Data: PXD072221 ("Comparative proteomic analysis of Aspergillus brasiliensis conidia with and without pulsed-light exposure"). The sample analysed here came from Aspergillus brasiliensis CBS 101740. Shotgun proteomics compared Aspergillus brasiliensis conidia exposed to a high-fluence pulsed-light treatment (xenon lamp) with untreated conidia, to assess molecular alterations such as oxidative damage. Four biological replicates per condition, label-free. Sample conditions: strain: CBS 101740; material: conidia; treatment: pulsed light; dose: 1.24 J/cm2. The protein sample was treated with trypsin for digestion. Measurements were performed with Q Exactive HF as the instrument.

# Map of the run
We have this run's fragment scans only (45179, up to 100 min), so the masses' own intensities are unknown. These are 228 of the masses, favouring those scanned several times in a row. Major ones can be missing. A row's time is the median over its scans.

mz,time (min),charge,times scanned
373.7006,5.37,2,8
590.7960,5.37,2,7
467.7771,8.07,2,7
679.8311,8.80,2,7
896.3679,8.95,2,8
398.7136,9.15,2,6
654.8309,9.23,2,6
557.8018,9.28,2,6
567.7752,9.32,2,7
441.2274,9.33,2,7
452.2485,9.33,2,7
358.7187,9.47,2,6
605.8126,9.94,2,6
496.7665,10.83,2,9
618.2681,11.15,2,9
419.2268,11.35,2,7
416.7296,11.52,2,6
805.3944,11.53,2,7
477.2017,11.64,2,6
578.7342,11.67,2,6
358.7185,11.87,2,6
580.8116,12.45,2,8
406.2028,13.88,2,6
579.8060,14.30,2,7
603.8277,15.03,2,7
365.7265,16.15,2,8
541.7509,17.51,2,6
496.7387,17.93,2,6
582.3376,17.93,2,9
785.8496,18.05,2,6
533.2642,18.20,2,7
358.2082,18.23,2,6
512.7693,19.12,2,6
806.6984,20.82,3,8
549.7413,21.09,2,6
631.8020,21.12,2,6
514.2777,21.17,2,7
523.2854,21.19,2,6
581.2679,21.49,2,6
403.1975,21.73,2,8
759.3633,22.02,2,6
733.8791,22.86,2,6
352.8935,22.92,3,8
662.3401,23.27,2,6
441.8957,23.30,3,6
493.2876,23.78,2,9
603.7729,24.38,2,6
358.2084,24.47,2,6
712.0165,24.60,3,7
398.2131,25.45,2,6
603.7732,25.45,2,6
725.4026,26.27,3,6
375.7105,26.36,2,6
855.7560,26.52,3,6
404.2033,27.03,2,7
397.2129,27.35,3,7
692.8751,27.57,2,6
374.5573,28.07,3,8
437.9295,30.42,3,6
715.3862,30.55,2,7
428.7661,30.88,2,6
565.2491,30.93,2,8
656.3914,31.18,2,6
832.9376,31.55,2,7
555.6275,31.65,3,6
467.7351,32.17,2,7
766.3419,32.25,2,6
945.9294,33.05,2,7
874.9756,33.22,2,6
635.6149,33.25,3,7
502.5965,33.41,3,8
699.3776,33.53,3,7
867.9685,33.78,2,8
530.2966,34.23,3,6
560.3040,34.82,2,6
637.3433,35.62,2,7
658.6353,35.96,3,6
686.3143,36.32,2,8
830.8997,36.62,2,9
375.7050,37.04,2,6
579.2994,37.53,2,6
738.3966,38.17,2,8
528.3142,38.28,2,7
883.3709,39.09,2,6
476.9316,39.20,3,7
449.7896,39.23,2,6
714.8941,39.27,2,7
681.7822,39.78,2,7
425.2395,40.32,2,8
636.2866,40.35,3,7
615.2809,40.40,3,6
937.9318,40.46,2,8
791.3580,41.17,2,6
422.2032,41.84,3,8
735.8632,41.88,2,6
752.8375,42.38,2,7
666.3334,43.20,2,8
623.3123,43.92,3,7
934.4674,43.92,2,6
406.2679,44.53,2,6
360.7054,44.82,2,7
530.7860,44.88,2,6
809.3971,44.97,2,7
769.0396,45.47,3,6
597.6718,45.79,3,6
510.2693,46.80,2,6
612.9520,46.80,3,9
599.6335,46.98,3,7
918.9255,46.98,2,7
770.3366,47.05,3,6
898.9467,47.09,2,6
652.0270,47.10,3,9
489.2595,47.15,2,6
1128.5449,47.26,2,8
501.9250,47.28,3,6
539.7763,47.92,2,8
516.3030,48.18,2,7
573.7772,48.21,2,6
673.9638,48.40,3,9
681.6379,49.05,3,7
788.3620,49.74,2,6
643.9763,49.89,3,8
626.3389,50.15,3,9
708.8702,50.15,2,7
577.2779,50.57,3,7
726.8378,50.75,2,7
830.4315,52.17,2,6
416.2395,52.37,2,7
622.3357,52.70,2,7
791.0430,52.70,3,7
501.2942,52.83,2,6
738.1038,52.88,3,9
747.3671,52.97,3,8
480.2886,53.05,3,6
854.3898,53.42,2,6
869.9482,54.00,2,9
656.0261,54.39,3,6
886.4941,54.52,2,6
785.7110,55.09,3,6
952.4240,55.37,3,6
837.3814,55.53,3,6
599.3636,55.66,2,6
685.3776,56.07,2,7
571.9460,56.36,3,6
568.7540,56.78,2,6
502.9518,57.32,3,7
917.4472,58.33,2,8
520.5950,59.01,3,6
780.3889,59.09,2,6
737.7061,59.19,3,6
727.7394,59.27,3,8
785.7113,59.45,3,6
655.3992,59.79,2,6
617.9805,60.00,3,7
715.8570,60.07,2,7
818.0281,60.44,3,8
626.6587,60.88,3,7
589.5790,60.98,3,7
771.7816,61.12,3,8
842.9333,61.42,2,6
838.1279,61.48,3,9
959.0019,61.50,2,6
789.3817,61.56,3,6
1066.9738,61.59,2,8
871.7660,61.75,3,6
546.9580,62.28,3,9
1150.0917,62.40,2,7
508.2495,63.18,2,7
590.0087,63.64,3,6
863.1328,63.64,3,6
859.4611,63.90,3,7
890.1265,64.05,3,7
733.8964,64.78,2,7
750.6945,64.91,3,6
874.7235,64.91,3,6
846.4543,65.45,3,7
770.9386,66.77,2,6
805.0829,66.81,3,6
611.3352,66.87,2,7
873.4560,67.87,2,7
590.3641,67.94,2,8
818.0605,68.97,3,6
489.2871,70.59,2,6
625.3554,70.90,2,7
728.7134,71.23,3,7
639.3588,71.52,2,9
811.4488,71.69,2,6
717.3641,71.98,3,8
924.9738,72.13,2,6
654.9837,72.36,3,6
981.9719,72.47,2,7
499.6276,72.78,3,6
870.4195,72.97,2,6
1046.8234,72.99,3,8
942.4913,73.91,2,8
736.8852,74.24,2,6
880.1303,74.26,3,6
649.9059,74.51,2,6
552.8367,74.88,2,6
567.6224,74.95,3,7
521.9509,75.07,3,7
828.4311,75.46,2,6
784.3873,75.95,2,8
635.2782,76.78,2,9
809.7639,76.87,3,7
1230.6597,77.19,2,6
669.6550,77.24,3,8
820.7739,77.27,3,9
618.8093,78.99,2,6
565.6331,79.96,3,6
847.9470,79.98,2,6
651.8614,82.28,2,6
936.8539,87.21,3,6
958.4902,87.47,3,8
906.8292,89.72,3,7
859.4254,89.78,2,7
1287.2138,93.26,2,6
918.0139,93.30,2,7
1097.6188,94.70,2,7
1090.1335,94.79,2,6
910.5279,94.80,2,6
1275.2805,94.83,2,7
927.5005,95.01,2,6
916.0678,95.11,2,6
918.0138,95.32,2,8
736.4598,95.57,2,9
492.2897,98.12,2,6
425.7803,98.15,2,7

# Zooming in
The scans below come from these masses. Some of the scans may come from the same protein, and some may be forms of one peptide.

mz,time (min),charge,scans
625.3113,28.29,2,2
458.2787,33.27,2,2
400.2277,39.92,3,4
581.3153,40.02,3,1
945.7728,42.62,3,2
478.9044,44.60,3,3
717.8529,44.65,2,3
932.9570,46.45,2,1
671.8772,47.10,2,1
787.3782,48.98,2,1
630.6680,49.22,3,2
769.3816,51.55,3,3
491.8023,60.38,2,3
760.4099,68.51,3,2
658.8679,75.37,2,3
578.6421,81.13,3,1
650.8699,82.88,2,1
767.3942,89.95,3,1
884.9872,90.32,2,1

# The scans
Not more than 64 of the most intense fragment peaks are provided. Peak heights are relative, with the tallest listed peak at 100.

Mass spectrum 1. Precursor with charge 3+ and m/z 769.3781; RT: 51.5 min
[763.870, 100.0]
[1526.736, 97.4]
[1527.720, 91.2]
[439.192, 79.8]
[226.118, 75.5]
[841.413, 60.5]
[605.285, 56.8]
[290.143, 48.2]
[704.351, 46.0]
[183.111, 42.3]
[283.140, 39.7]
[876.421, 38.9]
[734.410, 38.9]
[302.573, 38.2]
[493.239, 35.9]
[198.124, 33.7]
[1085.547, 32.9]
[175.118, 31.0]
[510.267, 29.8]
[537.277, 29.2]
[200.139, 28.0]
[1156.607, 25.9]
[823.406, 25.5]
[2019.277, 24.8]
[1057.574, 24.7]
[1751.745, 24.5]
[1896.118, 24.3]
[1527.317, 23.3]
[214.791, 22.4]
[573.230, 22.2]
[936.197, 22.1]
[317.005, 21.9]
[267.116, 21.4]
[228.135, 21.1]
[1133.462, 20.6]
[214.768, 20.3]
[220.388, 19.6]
Rank 1: QVGNGVPQPTNEMIHVSIDDR
Certainty: 90%
Source protein: T6SS Phospholipase effector Tle1-like catalytic domain-containing protein (ASPBRDRAFT_167625, A0A1L9V2E8)
Labelled peaks:
  763.87 y13²⁺
  1526.74 y13
  439.19 b5-NH3
  226.12 int(PQ)
  841.41 y7
  605.29 y5
  290.14 y2
  704.35 y6
  876.42 y15²⁺
  198.12 int(PQ-CO)
  1085.55 y9
  175.12 y1
  537.28 b6-H2O
  200.14 a2
  823.41 y7-H2O
  573.23 int(PTNEM)
  228.14 b2

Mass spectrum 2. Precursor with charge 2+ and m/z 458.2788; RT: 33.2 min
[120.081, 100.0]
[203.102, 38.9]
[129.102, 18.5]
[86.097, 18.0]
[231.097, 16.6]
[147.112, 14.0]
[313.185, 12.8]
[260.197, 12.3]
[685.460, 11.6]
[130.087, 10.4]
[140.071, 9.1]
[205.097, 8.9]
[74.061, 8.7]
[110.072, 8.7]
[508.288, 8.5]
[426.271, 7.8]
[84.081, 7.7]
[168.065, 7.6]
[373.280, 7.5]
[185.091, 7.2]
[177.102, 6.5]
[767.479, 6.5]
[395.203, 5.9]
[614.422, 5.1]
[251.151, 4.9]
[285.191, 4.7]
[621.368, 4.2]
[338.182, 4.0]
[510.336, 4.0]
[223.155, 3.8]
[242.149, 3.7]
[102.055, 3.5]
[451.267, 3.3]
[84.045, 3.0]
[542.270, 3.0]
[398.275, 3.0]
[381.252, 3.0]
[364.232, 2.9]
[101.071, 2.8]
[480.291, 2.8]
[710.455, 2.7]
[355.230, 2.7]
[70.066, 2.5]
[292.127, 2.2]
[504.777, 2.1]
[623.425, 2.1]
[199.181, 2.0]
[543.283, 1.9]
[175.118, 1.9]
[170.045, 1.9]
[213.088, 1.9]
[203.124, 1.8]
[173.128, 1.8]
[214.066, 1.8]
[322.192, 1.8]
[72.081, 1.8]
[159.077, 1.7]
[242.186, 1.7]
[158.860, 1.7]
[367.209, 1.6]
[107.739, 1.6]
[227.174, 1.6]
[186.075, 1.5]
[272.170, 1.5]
Rank 1: TEAGAIILK
Certainty: 99%
Source protein: O-methylsterigmatocystin oxidoreductase (ASPBRDRAFT_46187, A0A1L9UB58)
Labelled peaks:
  203.10 a2
  129.10 y1-H2O
  86.10 imm. L/I
  231.10 b2
  147.11 y1
  313.19 int(AGAI)
  260.20 y2
  685.46 y7
  130.09 y1-NH3
  74.06 a1
  84.08 imm. K-NH3
  373.28 y3
  614.42 y6
  242.15 int(GAI)
  102.06 imm. E
  84.05 imm. E-H2O
  213.09 b2-H2O
  242.19 y2-H2O
Another precursor seems to contribute: FGSIHILK, 2+, precursor 457.78. Ions: b2 205.10, b3 292.13, y4 510.34, b5 542.27, y5 623.43, y6 710.46, y7 767.48

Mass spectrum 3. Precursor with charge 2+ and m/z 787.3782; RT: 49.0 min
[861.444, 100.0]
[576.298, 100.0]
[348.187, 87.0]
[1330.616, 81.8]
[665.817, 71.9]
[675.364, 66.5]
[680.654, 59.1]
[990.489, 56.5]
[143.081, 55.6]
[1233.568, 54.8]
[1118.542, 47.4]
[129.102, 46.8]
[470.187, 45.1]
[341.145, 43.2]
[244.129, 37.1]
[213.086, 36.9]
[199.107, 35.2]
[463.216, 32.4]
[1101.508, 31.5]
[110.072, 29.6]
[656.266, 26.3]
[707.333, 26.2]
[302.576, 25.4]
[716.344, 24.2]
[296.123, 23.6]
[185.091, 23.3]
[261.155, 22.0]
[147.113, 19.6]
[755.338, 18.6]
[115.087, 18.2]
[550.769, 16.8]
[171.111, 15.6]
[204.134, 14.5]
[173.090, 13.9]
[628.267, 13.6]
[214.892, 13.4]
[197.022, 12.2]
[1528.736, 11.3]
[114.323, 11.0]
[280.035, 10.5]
Rank 1: AATPN[Deamidated]QEWVLDSGGK
Certainty: 95%
Source protein: T6SS Phospholipase effector Tle1-like catalytic domain-containing protein (ASPBRDRAFT_167625, A0A1L9V2E8)
Labelled peaks:
  861.44 y8
  576.30 y6
  348.19 y4
  1330.62 y12
  665.82 y12²⁺
  675.36 y7
  990.49 y9
  143.08 b2
  1233.57 y11
  1118.54 y10
  129.10 y1-H2O
  470.19 int(PN[Deamidated]QE)
  341.15 int(PN[Deamidated]Q)
  244.13 b3
  213.09 int(PN[Deamidated])
  199.11 int(TP)
  463.22 y5
  1101.51 y10-NH3
  656.27 int(PN[Deamidated]QEW)
  707.33 y13-H2O²⁺
  716.34 y13²⁺
  185.09 int(PN[Deamidated]-CO)
  261.16 y3
  147.11 y1
  755.34 int(PN[Deamidated]QEWV)
  115.09 a2
  550.77 y10-H2O²⁺
  171.11 int(TP-CO)
  204.13 y2
  173.09 int(AT)

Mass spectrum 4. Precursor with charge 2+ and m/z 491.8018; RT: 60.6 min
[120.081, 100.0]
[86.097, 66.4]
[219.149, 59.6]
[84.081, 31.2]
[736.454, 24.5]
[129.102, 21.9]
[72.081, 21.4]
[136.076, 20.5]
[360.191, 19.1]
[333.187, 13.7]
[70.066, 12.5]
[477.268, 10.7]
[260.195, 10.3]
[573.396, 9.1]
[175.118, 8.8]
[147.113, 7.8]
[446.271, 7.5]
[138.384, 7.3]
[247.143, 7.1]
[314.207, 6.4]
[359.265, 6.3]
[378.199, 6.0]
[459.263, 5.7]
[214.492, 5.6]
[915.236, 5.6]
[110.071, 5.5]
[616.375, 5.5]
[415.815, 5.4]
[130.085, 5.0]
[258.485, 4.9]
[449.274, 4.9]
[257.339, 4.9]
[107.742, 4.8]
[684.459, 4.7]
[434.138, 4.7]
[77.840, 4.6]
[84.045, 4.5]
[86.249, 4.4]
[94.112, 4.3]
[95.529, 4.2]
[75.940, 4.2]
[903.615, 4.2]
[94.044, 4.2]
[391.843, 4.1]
Rank 1: FVYTLVLK
Certainty: 99%
Source protein: Ribosomal protein L38e (ASPBRDRAFT_107672, A0A1L9UI33)
Labelled peaks:
  120.08 imm. F
  86.10 imm. L/I
  219.15 a2
  84.08 imm. K-NH3
  736.45 y6
  129.10 y1-H2O
  72.08 imm. V
  136.08 imm. Y
  360.19 int(YTL-H2O)
  477.27 int(VYTL)
  260.20 y2
  573.40 y5
  147.11 y1
  247.14 b2
  314.21 int(TLV)
  359.27 y3
  378.20 int(YTL)
  130.09 y1-NH3

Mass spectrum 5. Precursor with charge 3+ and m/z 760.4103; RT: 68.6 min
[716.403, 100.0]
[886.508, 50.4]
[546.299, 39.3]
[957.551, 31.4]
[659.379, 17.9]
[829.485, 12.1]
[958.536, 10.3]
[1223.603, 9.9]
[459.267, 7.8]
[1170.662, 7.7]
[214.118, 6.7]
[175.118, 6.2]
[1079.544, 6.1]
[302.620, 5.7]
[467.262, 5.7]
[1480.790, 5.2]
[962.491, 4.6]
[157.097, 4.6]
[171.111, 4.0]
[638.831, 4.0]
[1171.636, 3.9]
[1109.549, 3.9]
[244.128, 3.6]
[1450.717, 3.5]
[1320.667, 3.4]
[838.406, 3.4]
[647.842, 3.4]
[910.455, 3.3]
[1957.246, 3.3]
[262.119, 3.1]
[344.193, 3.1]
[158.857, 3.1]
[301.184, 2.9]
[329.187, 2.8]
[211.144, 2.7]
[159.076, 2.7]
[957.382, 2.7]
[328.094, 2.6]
Rank 1: GVGTGLADKYFGGVAGIGISANVR
Certainty: 99%
Source protein: T6SS Phospholipase effector Tle1-like catalytic domain-containing protein (ASPBRDRAFT_167625, A0A1L9V2E8)
Labelled peaks:
  716.40 y7
  886.51 y9
  546.30 y5
  957.55 y10
  659.38 y6
  829.49 y8
  1223.60 b13
  459.27 y4
  1170.66 y13
  214.12 b3
  175.12 y1
  467.26 b6-H2O
  1480.79 y15
  962.49 b10
  157.10 b2
  171.11 int(GL)
  1109.55 b11
  244.13 int(DK)
  1450.72 b16
  262.12 int(FGG)
  159.08 int(GT)

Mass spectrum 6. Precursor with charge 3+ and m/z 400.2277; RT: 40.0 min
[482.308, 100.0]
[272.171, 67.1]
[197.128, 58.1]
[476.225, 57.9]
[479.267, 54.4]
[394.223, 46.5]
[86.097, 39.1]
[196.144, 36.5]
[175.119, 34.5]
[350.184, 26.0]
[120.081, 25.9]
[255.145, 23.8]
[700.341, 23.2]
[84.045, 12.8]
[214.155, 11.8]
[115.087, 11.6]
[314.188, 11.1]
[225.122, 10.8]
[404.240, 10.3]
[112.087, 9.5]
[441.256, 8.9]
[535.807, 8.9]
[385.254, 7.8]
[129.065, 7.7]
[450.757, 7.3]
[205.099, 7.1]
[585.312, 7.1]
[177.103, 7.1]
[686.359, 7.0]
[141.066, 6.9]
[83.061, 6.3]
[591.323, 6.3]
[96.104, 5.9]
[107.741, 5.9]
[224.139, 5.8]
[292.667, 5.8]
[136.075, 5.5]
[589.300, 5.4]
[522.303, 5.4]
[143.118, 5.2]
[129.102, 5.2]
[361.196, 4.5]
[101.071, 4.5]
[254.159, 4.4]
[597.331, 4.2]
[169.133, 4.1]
Rank 1: QLGFRDPLPR
Certainty: 99%
Source protein: T6SS Phospholipase effector Tle1-like catalytic domain-containing protein (ASPBRDRAFT_167625, A0A1L9V2E8)
Labelled peaks:
  482.31 y4
  272.17 y2
  476.23 int(GFRD)
  479.27 y8²⁺
  394.22 prec-H2O³⁺
  86.10 imm. L/I
  175.12 y1
  350.18 b6-H2O²⁺
  120.08 imm. F
  255.15 y2-NH3
  700.34 b6-NH3
  84.05 imm. Q-NH3
  214.16 a2
  225.12 b2-NH3
  112.09 imm. R-NH3
  535.81 y9²⁺
  385.25 y3
  450.76 y7²⁺
  205.10 int(GF)
  585.31 b5-NH3
  177.10 int(GF-CO)
  224.14 b2-H2O
  292.67 b5-H2O²⁺
  361.20 int(GFR)
  101.07 a1
  254.16 y2-H2O
  597.33 y5

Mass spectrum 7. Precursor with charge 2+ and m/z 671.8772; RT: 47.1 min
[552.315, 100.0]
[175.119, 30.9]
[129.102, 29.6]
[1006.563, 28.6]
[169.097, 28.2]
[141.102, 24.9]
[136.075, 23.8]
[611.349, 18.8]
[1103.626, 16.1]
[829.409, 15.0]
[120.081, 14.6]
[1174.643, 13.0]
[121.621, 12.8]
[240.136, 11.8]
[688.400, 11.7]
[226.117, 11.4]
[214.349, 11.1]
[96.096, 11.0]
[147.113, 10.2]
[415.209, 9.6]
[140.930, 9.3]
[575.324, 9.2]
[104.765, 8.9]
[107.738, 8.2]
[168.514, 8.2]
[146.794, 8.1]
Rank 1: APAPPANLPLPER
Certainty: 90%
Source protein: Endoplasmic reticulum protein (ASPBRDRAFT_42081, A0A1L9ULF3)
Labelled peaks:
  552.32 y10²⁺
  175.12 y1
  1006.56 y9
  169.10 b2
  141.10 a2
  611.35 y5
  1103.63 y10
  1174.64 y11
  240.14 b3

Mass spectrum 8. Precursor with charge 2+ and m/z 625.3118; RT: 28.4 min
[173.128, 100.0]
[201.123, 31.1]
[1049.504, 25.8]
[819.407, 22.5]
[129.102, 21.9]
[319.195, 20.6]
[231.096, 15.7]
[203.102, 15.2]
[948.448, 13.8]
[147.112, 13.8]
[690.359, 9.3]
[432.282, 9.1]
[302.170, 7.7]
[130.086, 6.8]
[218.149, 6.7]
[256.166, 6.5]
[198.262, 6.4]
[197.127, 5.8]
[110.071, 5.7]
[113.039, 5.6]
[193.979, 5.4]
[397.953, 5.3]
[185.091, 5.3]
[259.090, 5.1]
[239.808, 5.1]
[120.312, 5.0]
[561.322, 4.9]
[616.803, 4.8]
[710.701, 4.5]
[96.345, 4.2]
Rank 1: SLTEEEEITAK
Certainty: 99%
Source protein: O-methylsterigmatocystin oxidoreductase (ASPBRDRAFT_46187, A0A1L9UB58)
Labelled peaks:
  173.13 a2
  201.12 b2
  1049.50 y9
  819.41 y7
  129.10 y1-H2O
  319.20 y3
  231.10 int(TE)
  203.10 int(TE-CO)
  948.45 y8
  147.11 y1
  690.36 y6
  432.28 y4
  302.17 b3
  130.09 y1-NH3
  218.15 y2
  259.09 int(EE)
  561.32 y5

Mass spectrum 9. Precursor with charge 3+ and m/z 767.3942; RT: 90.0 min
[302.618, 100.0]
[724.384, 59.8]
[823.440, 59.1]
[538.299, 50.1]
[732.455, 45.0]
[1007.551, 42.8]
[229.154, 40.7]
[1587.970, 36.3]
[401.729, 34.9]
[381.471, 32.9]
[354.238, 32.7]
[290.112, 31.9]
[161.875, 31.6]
Rank 1: LAGDENVQYLGMALVWLYSR picked at isotope +2
Certainty: 60%
Source protein: Endoplasmic reticulum protein (ASPBRDRAFT_42081, A0A1L9ULF3), if the peptide is right
Labelled peaks:
  724.38 y5
  823.44 y6
  538.30 y4
  1007.55 y8

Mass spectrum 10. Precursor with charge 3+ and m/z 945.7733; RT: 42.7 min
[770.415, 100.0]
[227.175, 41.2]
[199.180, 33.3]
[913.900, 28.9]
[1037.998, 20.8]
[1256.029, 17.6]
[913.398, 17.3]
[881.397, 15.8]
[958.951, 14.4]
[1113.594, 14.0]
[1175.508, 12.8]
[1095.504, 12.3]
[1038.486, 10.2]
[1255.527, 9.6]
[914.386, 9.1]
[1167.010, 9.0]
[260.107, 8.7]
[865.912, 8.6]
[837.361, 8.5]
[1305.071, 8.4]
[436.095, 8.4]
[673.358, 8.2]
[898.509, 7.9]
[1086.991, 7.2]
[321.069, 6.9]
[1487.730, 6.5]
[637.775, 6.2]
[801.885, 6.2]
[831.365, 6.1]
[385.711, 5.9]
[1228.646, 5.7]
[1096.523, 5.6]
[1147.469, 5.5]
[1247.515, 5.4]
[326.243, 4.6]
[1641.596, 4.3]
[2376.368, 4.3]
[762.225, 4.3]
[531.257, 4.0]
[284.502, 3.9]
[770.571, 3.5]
Rank 1: LIVC[Carbamidomethyl]C[Carbamidomethyl]DGTWQDSTADSQKPPSNVTR
Certainty: 99%
Source protein: T6SS Phospholipase effector Tle1-like catalytic domain-containing protein (ASPBRDRAFT_167625, A0A1L9V2E8)
Labelled peaks:
  770.42 y7
  227.18 b2
  199.18 a2
  1038.00 y19²⁺
  1256.03 y22²⁺ M+1
  958.95 y17²⁺
  1113.59 y10
  1175.51 y21²⁺
  1095.50 y20²⁺
  1255.53 y22²⁺
  1167.01 y21-NH3²⁺
  260.11 int(VC[Carbamidomethyl])
  865.91 y16²⁺
  837.36 y22³⁺
  1305.07 y23²⁺
  436.10 int(C[Carbamidomethyl]C[Carbamidomethyl]D)
  673.36 y6
  898.51 y8
  1086.99 y20-NH3²⁺
  321.07 int(C[Carbamidomethyl]C[Carbamidomethyl])
  1487.73 y14
  801.89 y15²⁺
  385.71 y7²⁺
  1228.65 y11
  326.24 b3

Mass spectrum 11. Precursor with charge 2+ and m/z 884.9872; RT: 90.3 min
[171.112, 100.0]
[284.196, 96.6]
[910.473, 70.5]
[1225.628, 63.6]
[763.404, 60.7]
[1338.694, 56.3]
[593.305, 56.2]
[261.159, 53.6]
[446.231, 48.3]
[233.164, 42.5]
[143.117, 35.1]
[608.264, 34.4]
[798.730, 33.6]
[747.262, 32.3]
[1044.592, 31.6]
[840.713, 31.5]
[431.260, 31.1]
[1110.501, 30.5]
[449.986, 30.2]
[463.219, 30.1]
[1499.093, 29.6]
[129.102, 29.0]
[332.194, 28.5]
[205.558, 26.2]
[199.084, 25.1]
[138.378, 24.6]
Rank 1: AVLFLSDIFGLFNNAK
Certainty: 99%
Source protein: Dienelactone hydrolase domain-containing protein (ASPBRDRAFT_40883, A0A1L9UNG7)
Labelled peaks:
  171.11 b2
  284.20 b3
  910.47 y8
  1225.63 y11
  763.40 y7
  1338.69 y12
  593.31 y5
  261.16 int(LF)
  446.23 y4
  233.16 int(LF-CO)
  143.12 a2
  431.26 b4
  463.22 int(FLSD)
  129.10 y1-H2O
  332.19 y3

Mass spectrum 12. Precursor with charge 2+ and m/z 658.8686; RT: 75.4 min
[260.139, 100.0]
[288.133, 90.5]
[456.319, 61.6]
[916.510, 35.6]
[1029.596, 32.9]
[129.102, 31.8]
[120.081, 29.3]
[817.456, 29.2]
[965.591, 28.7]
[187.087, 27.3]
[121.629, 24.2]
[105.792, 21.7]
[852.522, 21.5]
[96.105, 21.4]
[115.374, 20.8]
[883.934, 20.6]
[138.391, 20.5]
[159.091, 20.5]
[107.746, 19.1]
Rank 1: TWLVDM[Oxidation]VPVLK
Certainty: 90%
Source protein: O-methylsterigmatocystin oxidoreductase (ASPBRDRAFT_46187, A0A1L9UB58)
Labelled peaks:
  260.14 a2
  288.13 b2
  456.32 y4
  916.51 y8
  1029.60 y9
  129.10 y1-H2O
  817.46 y7
  852.52 y8-CH4SO
  159.09 imm. W

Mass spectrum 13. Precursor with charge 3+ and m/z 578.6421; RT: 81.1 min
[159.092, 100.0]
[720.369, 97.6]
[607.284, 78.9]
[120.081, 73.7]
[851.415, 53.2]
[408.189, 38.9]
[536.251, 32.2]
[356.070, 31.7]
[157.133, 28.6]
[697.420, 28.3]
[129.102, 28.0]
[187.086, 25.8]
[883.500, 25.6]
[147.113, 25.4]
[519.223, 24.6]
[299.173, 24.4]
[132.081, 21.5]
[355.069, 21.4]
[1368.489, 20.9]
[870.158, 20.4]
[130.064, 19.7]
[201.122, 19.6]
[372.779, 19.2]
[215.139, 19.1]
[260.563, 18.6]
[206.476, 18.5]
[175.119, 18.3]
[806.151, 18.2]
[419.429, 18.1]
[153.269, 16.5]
Rank 1: LANITLAWMIAQC[Carbamidomethyl]TK
Certainty: 99%
Source protein: T6SS Phospholipase effector Tle1-like catalytic domain-containing protein (ASPBRDRAFT_167625, A0A1L9V2E8)
Labelled peaks:
  159.09 imm. W
  720.37 y6
  607.28 y5
  851.42 y7
  408.19 y3
  536.25 y4
  157.13 a2
  697.42 b7
  129.10 y1-H2O
  883.50 b8
  147.11 y1
  519.22 y4-NH3
  299.17 b3
  215.14 int(IT)

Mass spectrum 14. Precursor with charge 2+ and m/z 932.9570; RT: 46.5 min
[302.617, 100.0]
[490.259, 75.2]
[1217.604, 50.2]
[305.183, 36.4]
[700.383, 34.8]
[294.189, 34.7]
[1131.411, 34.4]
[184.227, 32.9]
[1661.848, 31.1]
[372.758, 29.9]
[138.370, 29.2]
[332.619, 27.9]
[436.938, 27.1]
Rank 1: AAVDSGFADNSLQVGQTGK
Certainty: 60%
Source protein: Probable electron transfer flavoprotein subunit alpha (ASPBRDRAFT_54232, A0A1L9ULE4), if the peptide is right
Labelled peaks:
  490.26 y5
  1217.60 y12
  305.18 y3

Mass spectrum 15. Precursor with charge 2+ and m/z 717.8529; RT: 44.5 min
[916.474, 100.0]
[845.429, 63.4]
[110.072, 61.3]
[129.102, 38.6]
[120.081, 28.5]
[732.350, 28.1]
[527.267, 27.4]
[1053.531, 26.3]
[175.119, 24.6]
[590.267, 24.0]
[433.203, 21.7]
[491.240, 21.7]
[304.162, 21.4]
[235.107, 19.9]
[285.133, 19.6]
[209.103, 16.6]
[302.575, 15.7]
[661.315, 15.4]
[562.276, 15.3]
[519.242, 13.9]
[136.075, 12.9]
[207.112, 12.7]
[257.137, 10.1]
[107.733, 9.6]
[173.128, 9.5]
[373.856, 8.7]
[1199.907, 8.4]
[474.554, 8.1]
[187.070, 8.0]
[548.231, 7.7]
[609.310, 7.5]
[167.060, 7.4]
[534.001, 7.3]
Rank 1: YAFHALALDEER
Certainty: 99%
Source protein: T6SS Phospholipase effector Tle1-like catalytic domain-containing protein (ASPBRDRAFT_167625, A0A1L9V2E8)
Labelled peaks:
  916.47 y8
  845.43 y7
  110.07 imm. H
  120.08 imm. F
  732.35 y6
  527.27 y9²⁺
  1053.53 y9
  175.12 y1
  590.27 b5
  433.20 y3
  491.24 a4
  304.16 y2
  235.11 b2
  285.13 int(FH)
  209.10 int(HA)
  661.32 y5
  562.28 a5
  519.24 b4
  136.08 imm. Y
  207.11 a2
  548.23 y4

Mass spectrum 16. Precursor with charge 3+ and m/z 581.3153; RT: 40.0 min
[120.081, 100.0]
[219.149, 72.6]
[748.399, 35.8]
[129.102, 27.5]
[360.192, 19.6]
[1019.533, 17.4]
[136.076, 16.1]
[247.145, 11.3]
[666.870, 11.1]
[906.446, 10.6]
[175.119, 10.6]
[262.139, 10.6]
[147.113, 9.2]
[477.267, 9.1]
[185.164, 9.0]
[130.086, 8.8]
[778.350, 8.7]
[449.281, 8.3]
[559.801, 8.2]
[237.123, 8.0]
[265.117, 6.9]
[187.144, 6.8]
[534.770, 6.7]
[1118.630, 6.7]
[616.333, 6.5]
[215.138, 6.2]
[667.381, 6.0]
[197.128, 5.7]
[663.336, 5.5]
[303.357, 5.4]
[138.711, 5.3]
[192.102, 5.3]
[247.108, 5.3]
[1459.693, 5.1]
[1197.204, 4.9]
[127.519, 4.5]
Against scan 4, this peptide measures about 759.34 Da heavier. Recurring here: that scan's b2 and y1. Shifted by that mass: scan 4's y2 to 1019.53 (y9 here).
Rank 1: FVYTLVLKDSDKADK
Certainty: 99%
Source protein: Ribosomal protein L38e (ASPBRDRAFT_107672, A0A1L9UI33)
Labelled peaks:
  120.08 imm. F
  219.15 a2
  748.40 y13²⁺
  129.10 y1-H2O
  1019.53 y9
  136.08 imm. Y
  247.15 b2
  666.87 y12²⁺
  906.45 y8
  262.14 y2
  147.11 y1
  477.27 int(VYTL)
  130.09 y1-NH3
  778.35 y7
  559.80 y10²⁺
  237.12 int(YT-CO)
  265.12 int(YT)
  187.14 int(TL-CO)
  215.14 int(TL)
  197.13 int(TL-H2O)
  663.34 y6
  247.11 int(YT-H2O)

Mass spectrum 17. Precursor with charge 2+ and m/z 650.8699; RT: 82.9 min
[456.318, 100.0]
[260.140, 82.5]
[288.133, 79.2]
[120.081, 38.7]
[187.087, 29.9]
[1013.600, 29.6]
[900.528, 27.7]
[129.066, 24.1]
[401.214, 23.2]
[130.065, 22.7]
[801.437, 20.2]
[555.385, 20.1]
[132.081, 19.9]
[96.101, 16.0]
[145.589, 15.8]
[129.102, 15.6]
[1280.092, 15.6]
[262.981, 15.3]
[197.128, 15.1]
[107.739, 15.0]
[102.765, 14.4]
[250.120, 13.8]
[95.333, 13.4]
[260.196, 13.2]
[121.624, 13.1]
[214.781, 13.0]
Relative to scan 12, the neutral mass is about 16.00 Da lighter. Shared peaks include that scan's b2 and y4. Moved by the same mass: that scan's y8 to 900.53, y9 to 1013.60.
Rank 1: TWLVDMVPVLK
Certainty: 99%
Source protein: O-methylsterigmatocystin oxidoreductase (ASPBRDRAFT_46187, A0A1L9UB58)
Labelled peaks:
  456.32 y4
  260.14 a2
  288.13 b2
  1013.60 y9
  900.53 y8
  401.21 b3
  555.39 y5
  129.10 y1-H2O
  197.13 int(VP)
  260.20 y2

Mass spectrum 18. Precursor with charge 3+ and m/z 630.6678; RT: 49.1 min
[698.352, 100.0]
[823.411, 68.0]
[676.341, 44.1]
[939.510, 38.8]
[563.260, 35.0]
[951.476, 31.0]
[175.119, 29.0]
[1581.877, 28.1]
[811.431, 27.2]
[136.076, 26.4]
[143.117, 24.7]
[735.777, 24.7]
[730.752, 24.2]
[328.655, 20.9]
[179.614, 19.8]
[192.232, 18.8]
Rank 1: PREISDIKQFIEVC[Carbamidomethyl]R
Certainty: 99%
Source protein: Ribosomal protein L38e (ASPBRDRAFT_107672, A0A1L9UI33)
Labelled peaks:
  698.35 b6
  823.41 y6
  676.34 y5
  939.51 b8
  563.26 y4
  951.48 y7
  175.12 y1
  811.43 b7

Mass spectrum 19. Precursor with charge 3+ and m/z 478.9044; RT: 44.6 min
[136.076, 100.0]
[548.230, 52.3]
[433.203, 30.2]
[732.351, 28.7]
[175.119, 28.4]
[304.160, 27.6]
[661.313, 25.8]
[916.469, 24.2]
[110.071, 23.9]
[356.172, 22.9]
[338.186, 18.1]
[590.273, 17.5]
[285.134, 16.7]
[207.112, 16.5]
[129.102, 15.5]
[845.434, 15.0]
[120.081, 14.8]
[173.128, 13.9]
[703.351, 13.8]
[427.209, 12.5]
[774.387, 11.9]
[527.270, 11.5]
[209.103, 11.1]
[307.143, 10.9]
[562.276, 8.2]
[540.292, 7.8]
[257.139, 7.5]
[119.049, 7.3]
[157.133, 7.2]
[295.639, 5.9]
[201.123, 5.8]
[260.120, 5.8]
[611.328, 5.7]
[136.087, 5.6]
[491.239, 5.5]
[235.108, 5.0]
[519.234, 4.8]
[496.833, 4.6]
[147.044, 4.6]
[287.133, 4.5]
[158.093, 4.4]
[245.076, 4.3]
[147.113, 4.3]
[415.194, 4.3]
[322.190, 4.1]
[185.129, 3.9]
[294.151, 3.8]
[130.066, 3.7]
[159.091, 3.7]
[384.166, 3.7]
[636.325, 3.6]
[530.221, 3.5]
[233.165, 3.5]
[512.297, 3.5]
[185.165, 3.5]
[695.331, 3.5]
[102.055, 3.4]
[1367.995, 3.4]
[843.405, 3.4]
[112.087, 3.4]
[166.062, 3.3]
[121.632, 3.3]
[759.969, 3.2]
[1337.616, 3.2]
The same neutral mass as scan 15, at another charge and at about the same time. Shared peaks include scan 15's y2, y3, y4, y5, y6, y7, y8 and y9²⁺.
Rank 1: YAFHALALDEER
Certainty: 99%
Source protein: T6SS Phospholipase effector Tle1-like catalytic domain-containing protein (ASPBRDRAFT_167625, A0A1L9V2E8)
Labelled peaks:
  136.08 imm. Y
  548.23 y4
  433.20 y3
  732.35 y6
  175.12 y1
  304.16 y2
  661.31 y5
  916.47 y8
  110.07 imm. H
  356.17 int(AFH)
  590.27 b5
  285.13 int(FH)
  207.11 a2
  845.43 y7
  120.08 imm. F
  703.35 b6
  427.21 int(AFHA)
  774.39 b7
  527.27 y9²⁺
  209.10 int(HA)
  562.28 a5
  257.14 int(FH-CO)
  157.13 int(AL-CO)
  295.64 b5²⁺
  260.12 b4²⁺
  491.24 a4
  235.11 b2
  519.23 b4
  287.13 y2-NH3
  158.09 y1-NH3
  245.08 int(DE)
  415.19 y3-H2O
  185.13 int(AL)
  636.33 y11²⁺
  530.22 y4-H2O
  102.06 imm. E
  112.09 imm. R-NH3

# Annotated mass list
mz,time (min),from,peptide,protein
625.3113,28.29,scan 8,SLTEEEEITAK,O-methylsterigmatocystin oxidoreductase (A0A1L9UB58)
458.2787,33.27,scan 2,TEAGAIILK,O-methylsterigmatocystin oxidoreductase (A0A1L9UB58)
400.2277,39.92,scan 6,QLGFRDPLPR,T6SS Phospholipase effector Tle1-like catalytic domain-containing protein (A0A1L9V2E8)
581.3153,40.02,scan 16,FVYTLVLKDSDKADK,Ribosomal protein L38e (A0A1L9UI33)
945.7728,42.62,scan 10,LIVC[Carbamidomethyl]C[Carbamidomethyl]DGTWQDSTADSQKPPSNVTR,T6SS Phospholipase effector Tle1-like catalytic domain-containing protein (A0A1L9V2E8)
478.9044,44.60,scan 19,YAFHALALDEER,T6SS Phospholipase effector Tle1-like catalytic domain-containing protein (A0A1L9V2E8)
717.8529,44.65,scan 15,YAFHALALDEER,T6SS Phospholipase effector Tle1-like catalytic domain-containing protein (A0A1L9V2E8)
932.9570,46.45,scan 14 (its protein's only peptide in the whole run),AAVDSGFADNSLQVGQTGK (uncertain),"Probable electron transfer flavoprotein subunit alpha (A0A1L9ULE4), if the peptide is right (rests on one peptide)"
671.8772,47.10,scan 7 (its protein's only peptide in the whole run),APAPPANLPLPER,Endoplasmic reticulum protein (A0A1L9ULF3) (rests on one peptide)
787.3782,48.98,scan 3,AATPN[Deamidated]QEWVLDSGGK,T6SS Phospholipase effector Tle1-like catalytic domain-containing protein (A0A1L9V2E8)
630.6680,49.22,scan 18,PREISDIKQFIEVC[Carbamidomethyl]R,Ribosomal protein L38e (A0A1L9UI33)
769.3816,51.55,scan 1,QVGNGVPQPTNEMIHVSIDDR,T6SS Phospholipase effector Tle1-like catalytic domain-containing protein (A0A1L9V2E8)
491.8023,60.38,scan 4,FVYTLVLK,Ribosomal protein L38e (A0A1L9UI33)
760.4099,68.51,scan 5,GVGTGLADKYFGGVAGIGISANVR,T6SS Phospholipase effector Tle1-like catalytic domain-containing protein (A0A1L9V2E8)
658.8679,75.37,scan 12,TWLVDM[Oxidation]VPVLK,O-methylsterigmatocystin oxidoreductase (A0A1L9UB58)
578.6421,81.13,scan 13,LANITLAWMIAQC[Carbamidomethyl]TK,T6SS Phospholipase effector Tle1-like catalytic domain-containing protein (A0A1L9V2E8)
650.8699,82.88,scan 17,TWLVDMVPVLK,O-methylsterigmatocystin oxidoreductase (A0A1L9UB58)
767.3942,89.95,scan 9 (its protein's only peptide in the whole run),LAGDENVQYLGMALVWLYSR picked at isotope +2 (uncertain),"Endoplasmic reticulum protein (A0A1L9ULF3), if the peptide is right (rests on one peptide)"
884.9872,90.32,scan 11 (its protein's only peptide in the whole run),AVLFLSDIFGLFNNAK,Dienelactone hydrolase domain-containing protein (A0A1L9UNG7) (rests on one peptide)

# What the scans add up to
- Scans 1, 3, 5, 6, 10, 13, 15 and 19: 7 peptides of T6SS Phospholipase effector Tle1-like catalytic domain-containing protein (ASPBRDRAFT_167625, A0A1L9V2E8). These scans cover residues 6-30, 59-82, 153-162, 206-217, 257-271, 331-351 and 372-386 of its 412 residues.
- Scans 2, 8, 12 and 17: 3 peptides of O-methylsterigmatocystin oxidoreductase (ASPBRDRAFT_46187, A0A1L9UB58). These scans cover residues 174-182, 215-225 and 287-297 of its 509 residues.
- Scans 4, 16 and 18: 3 peptides of Ribosomal protein L38e (ASPBRDRAFT_107672, A0A1L9UI33). These scans cover residues 2-16 and 43-57 of its 75 residues.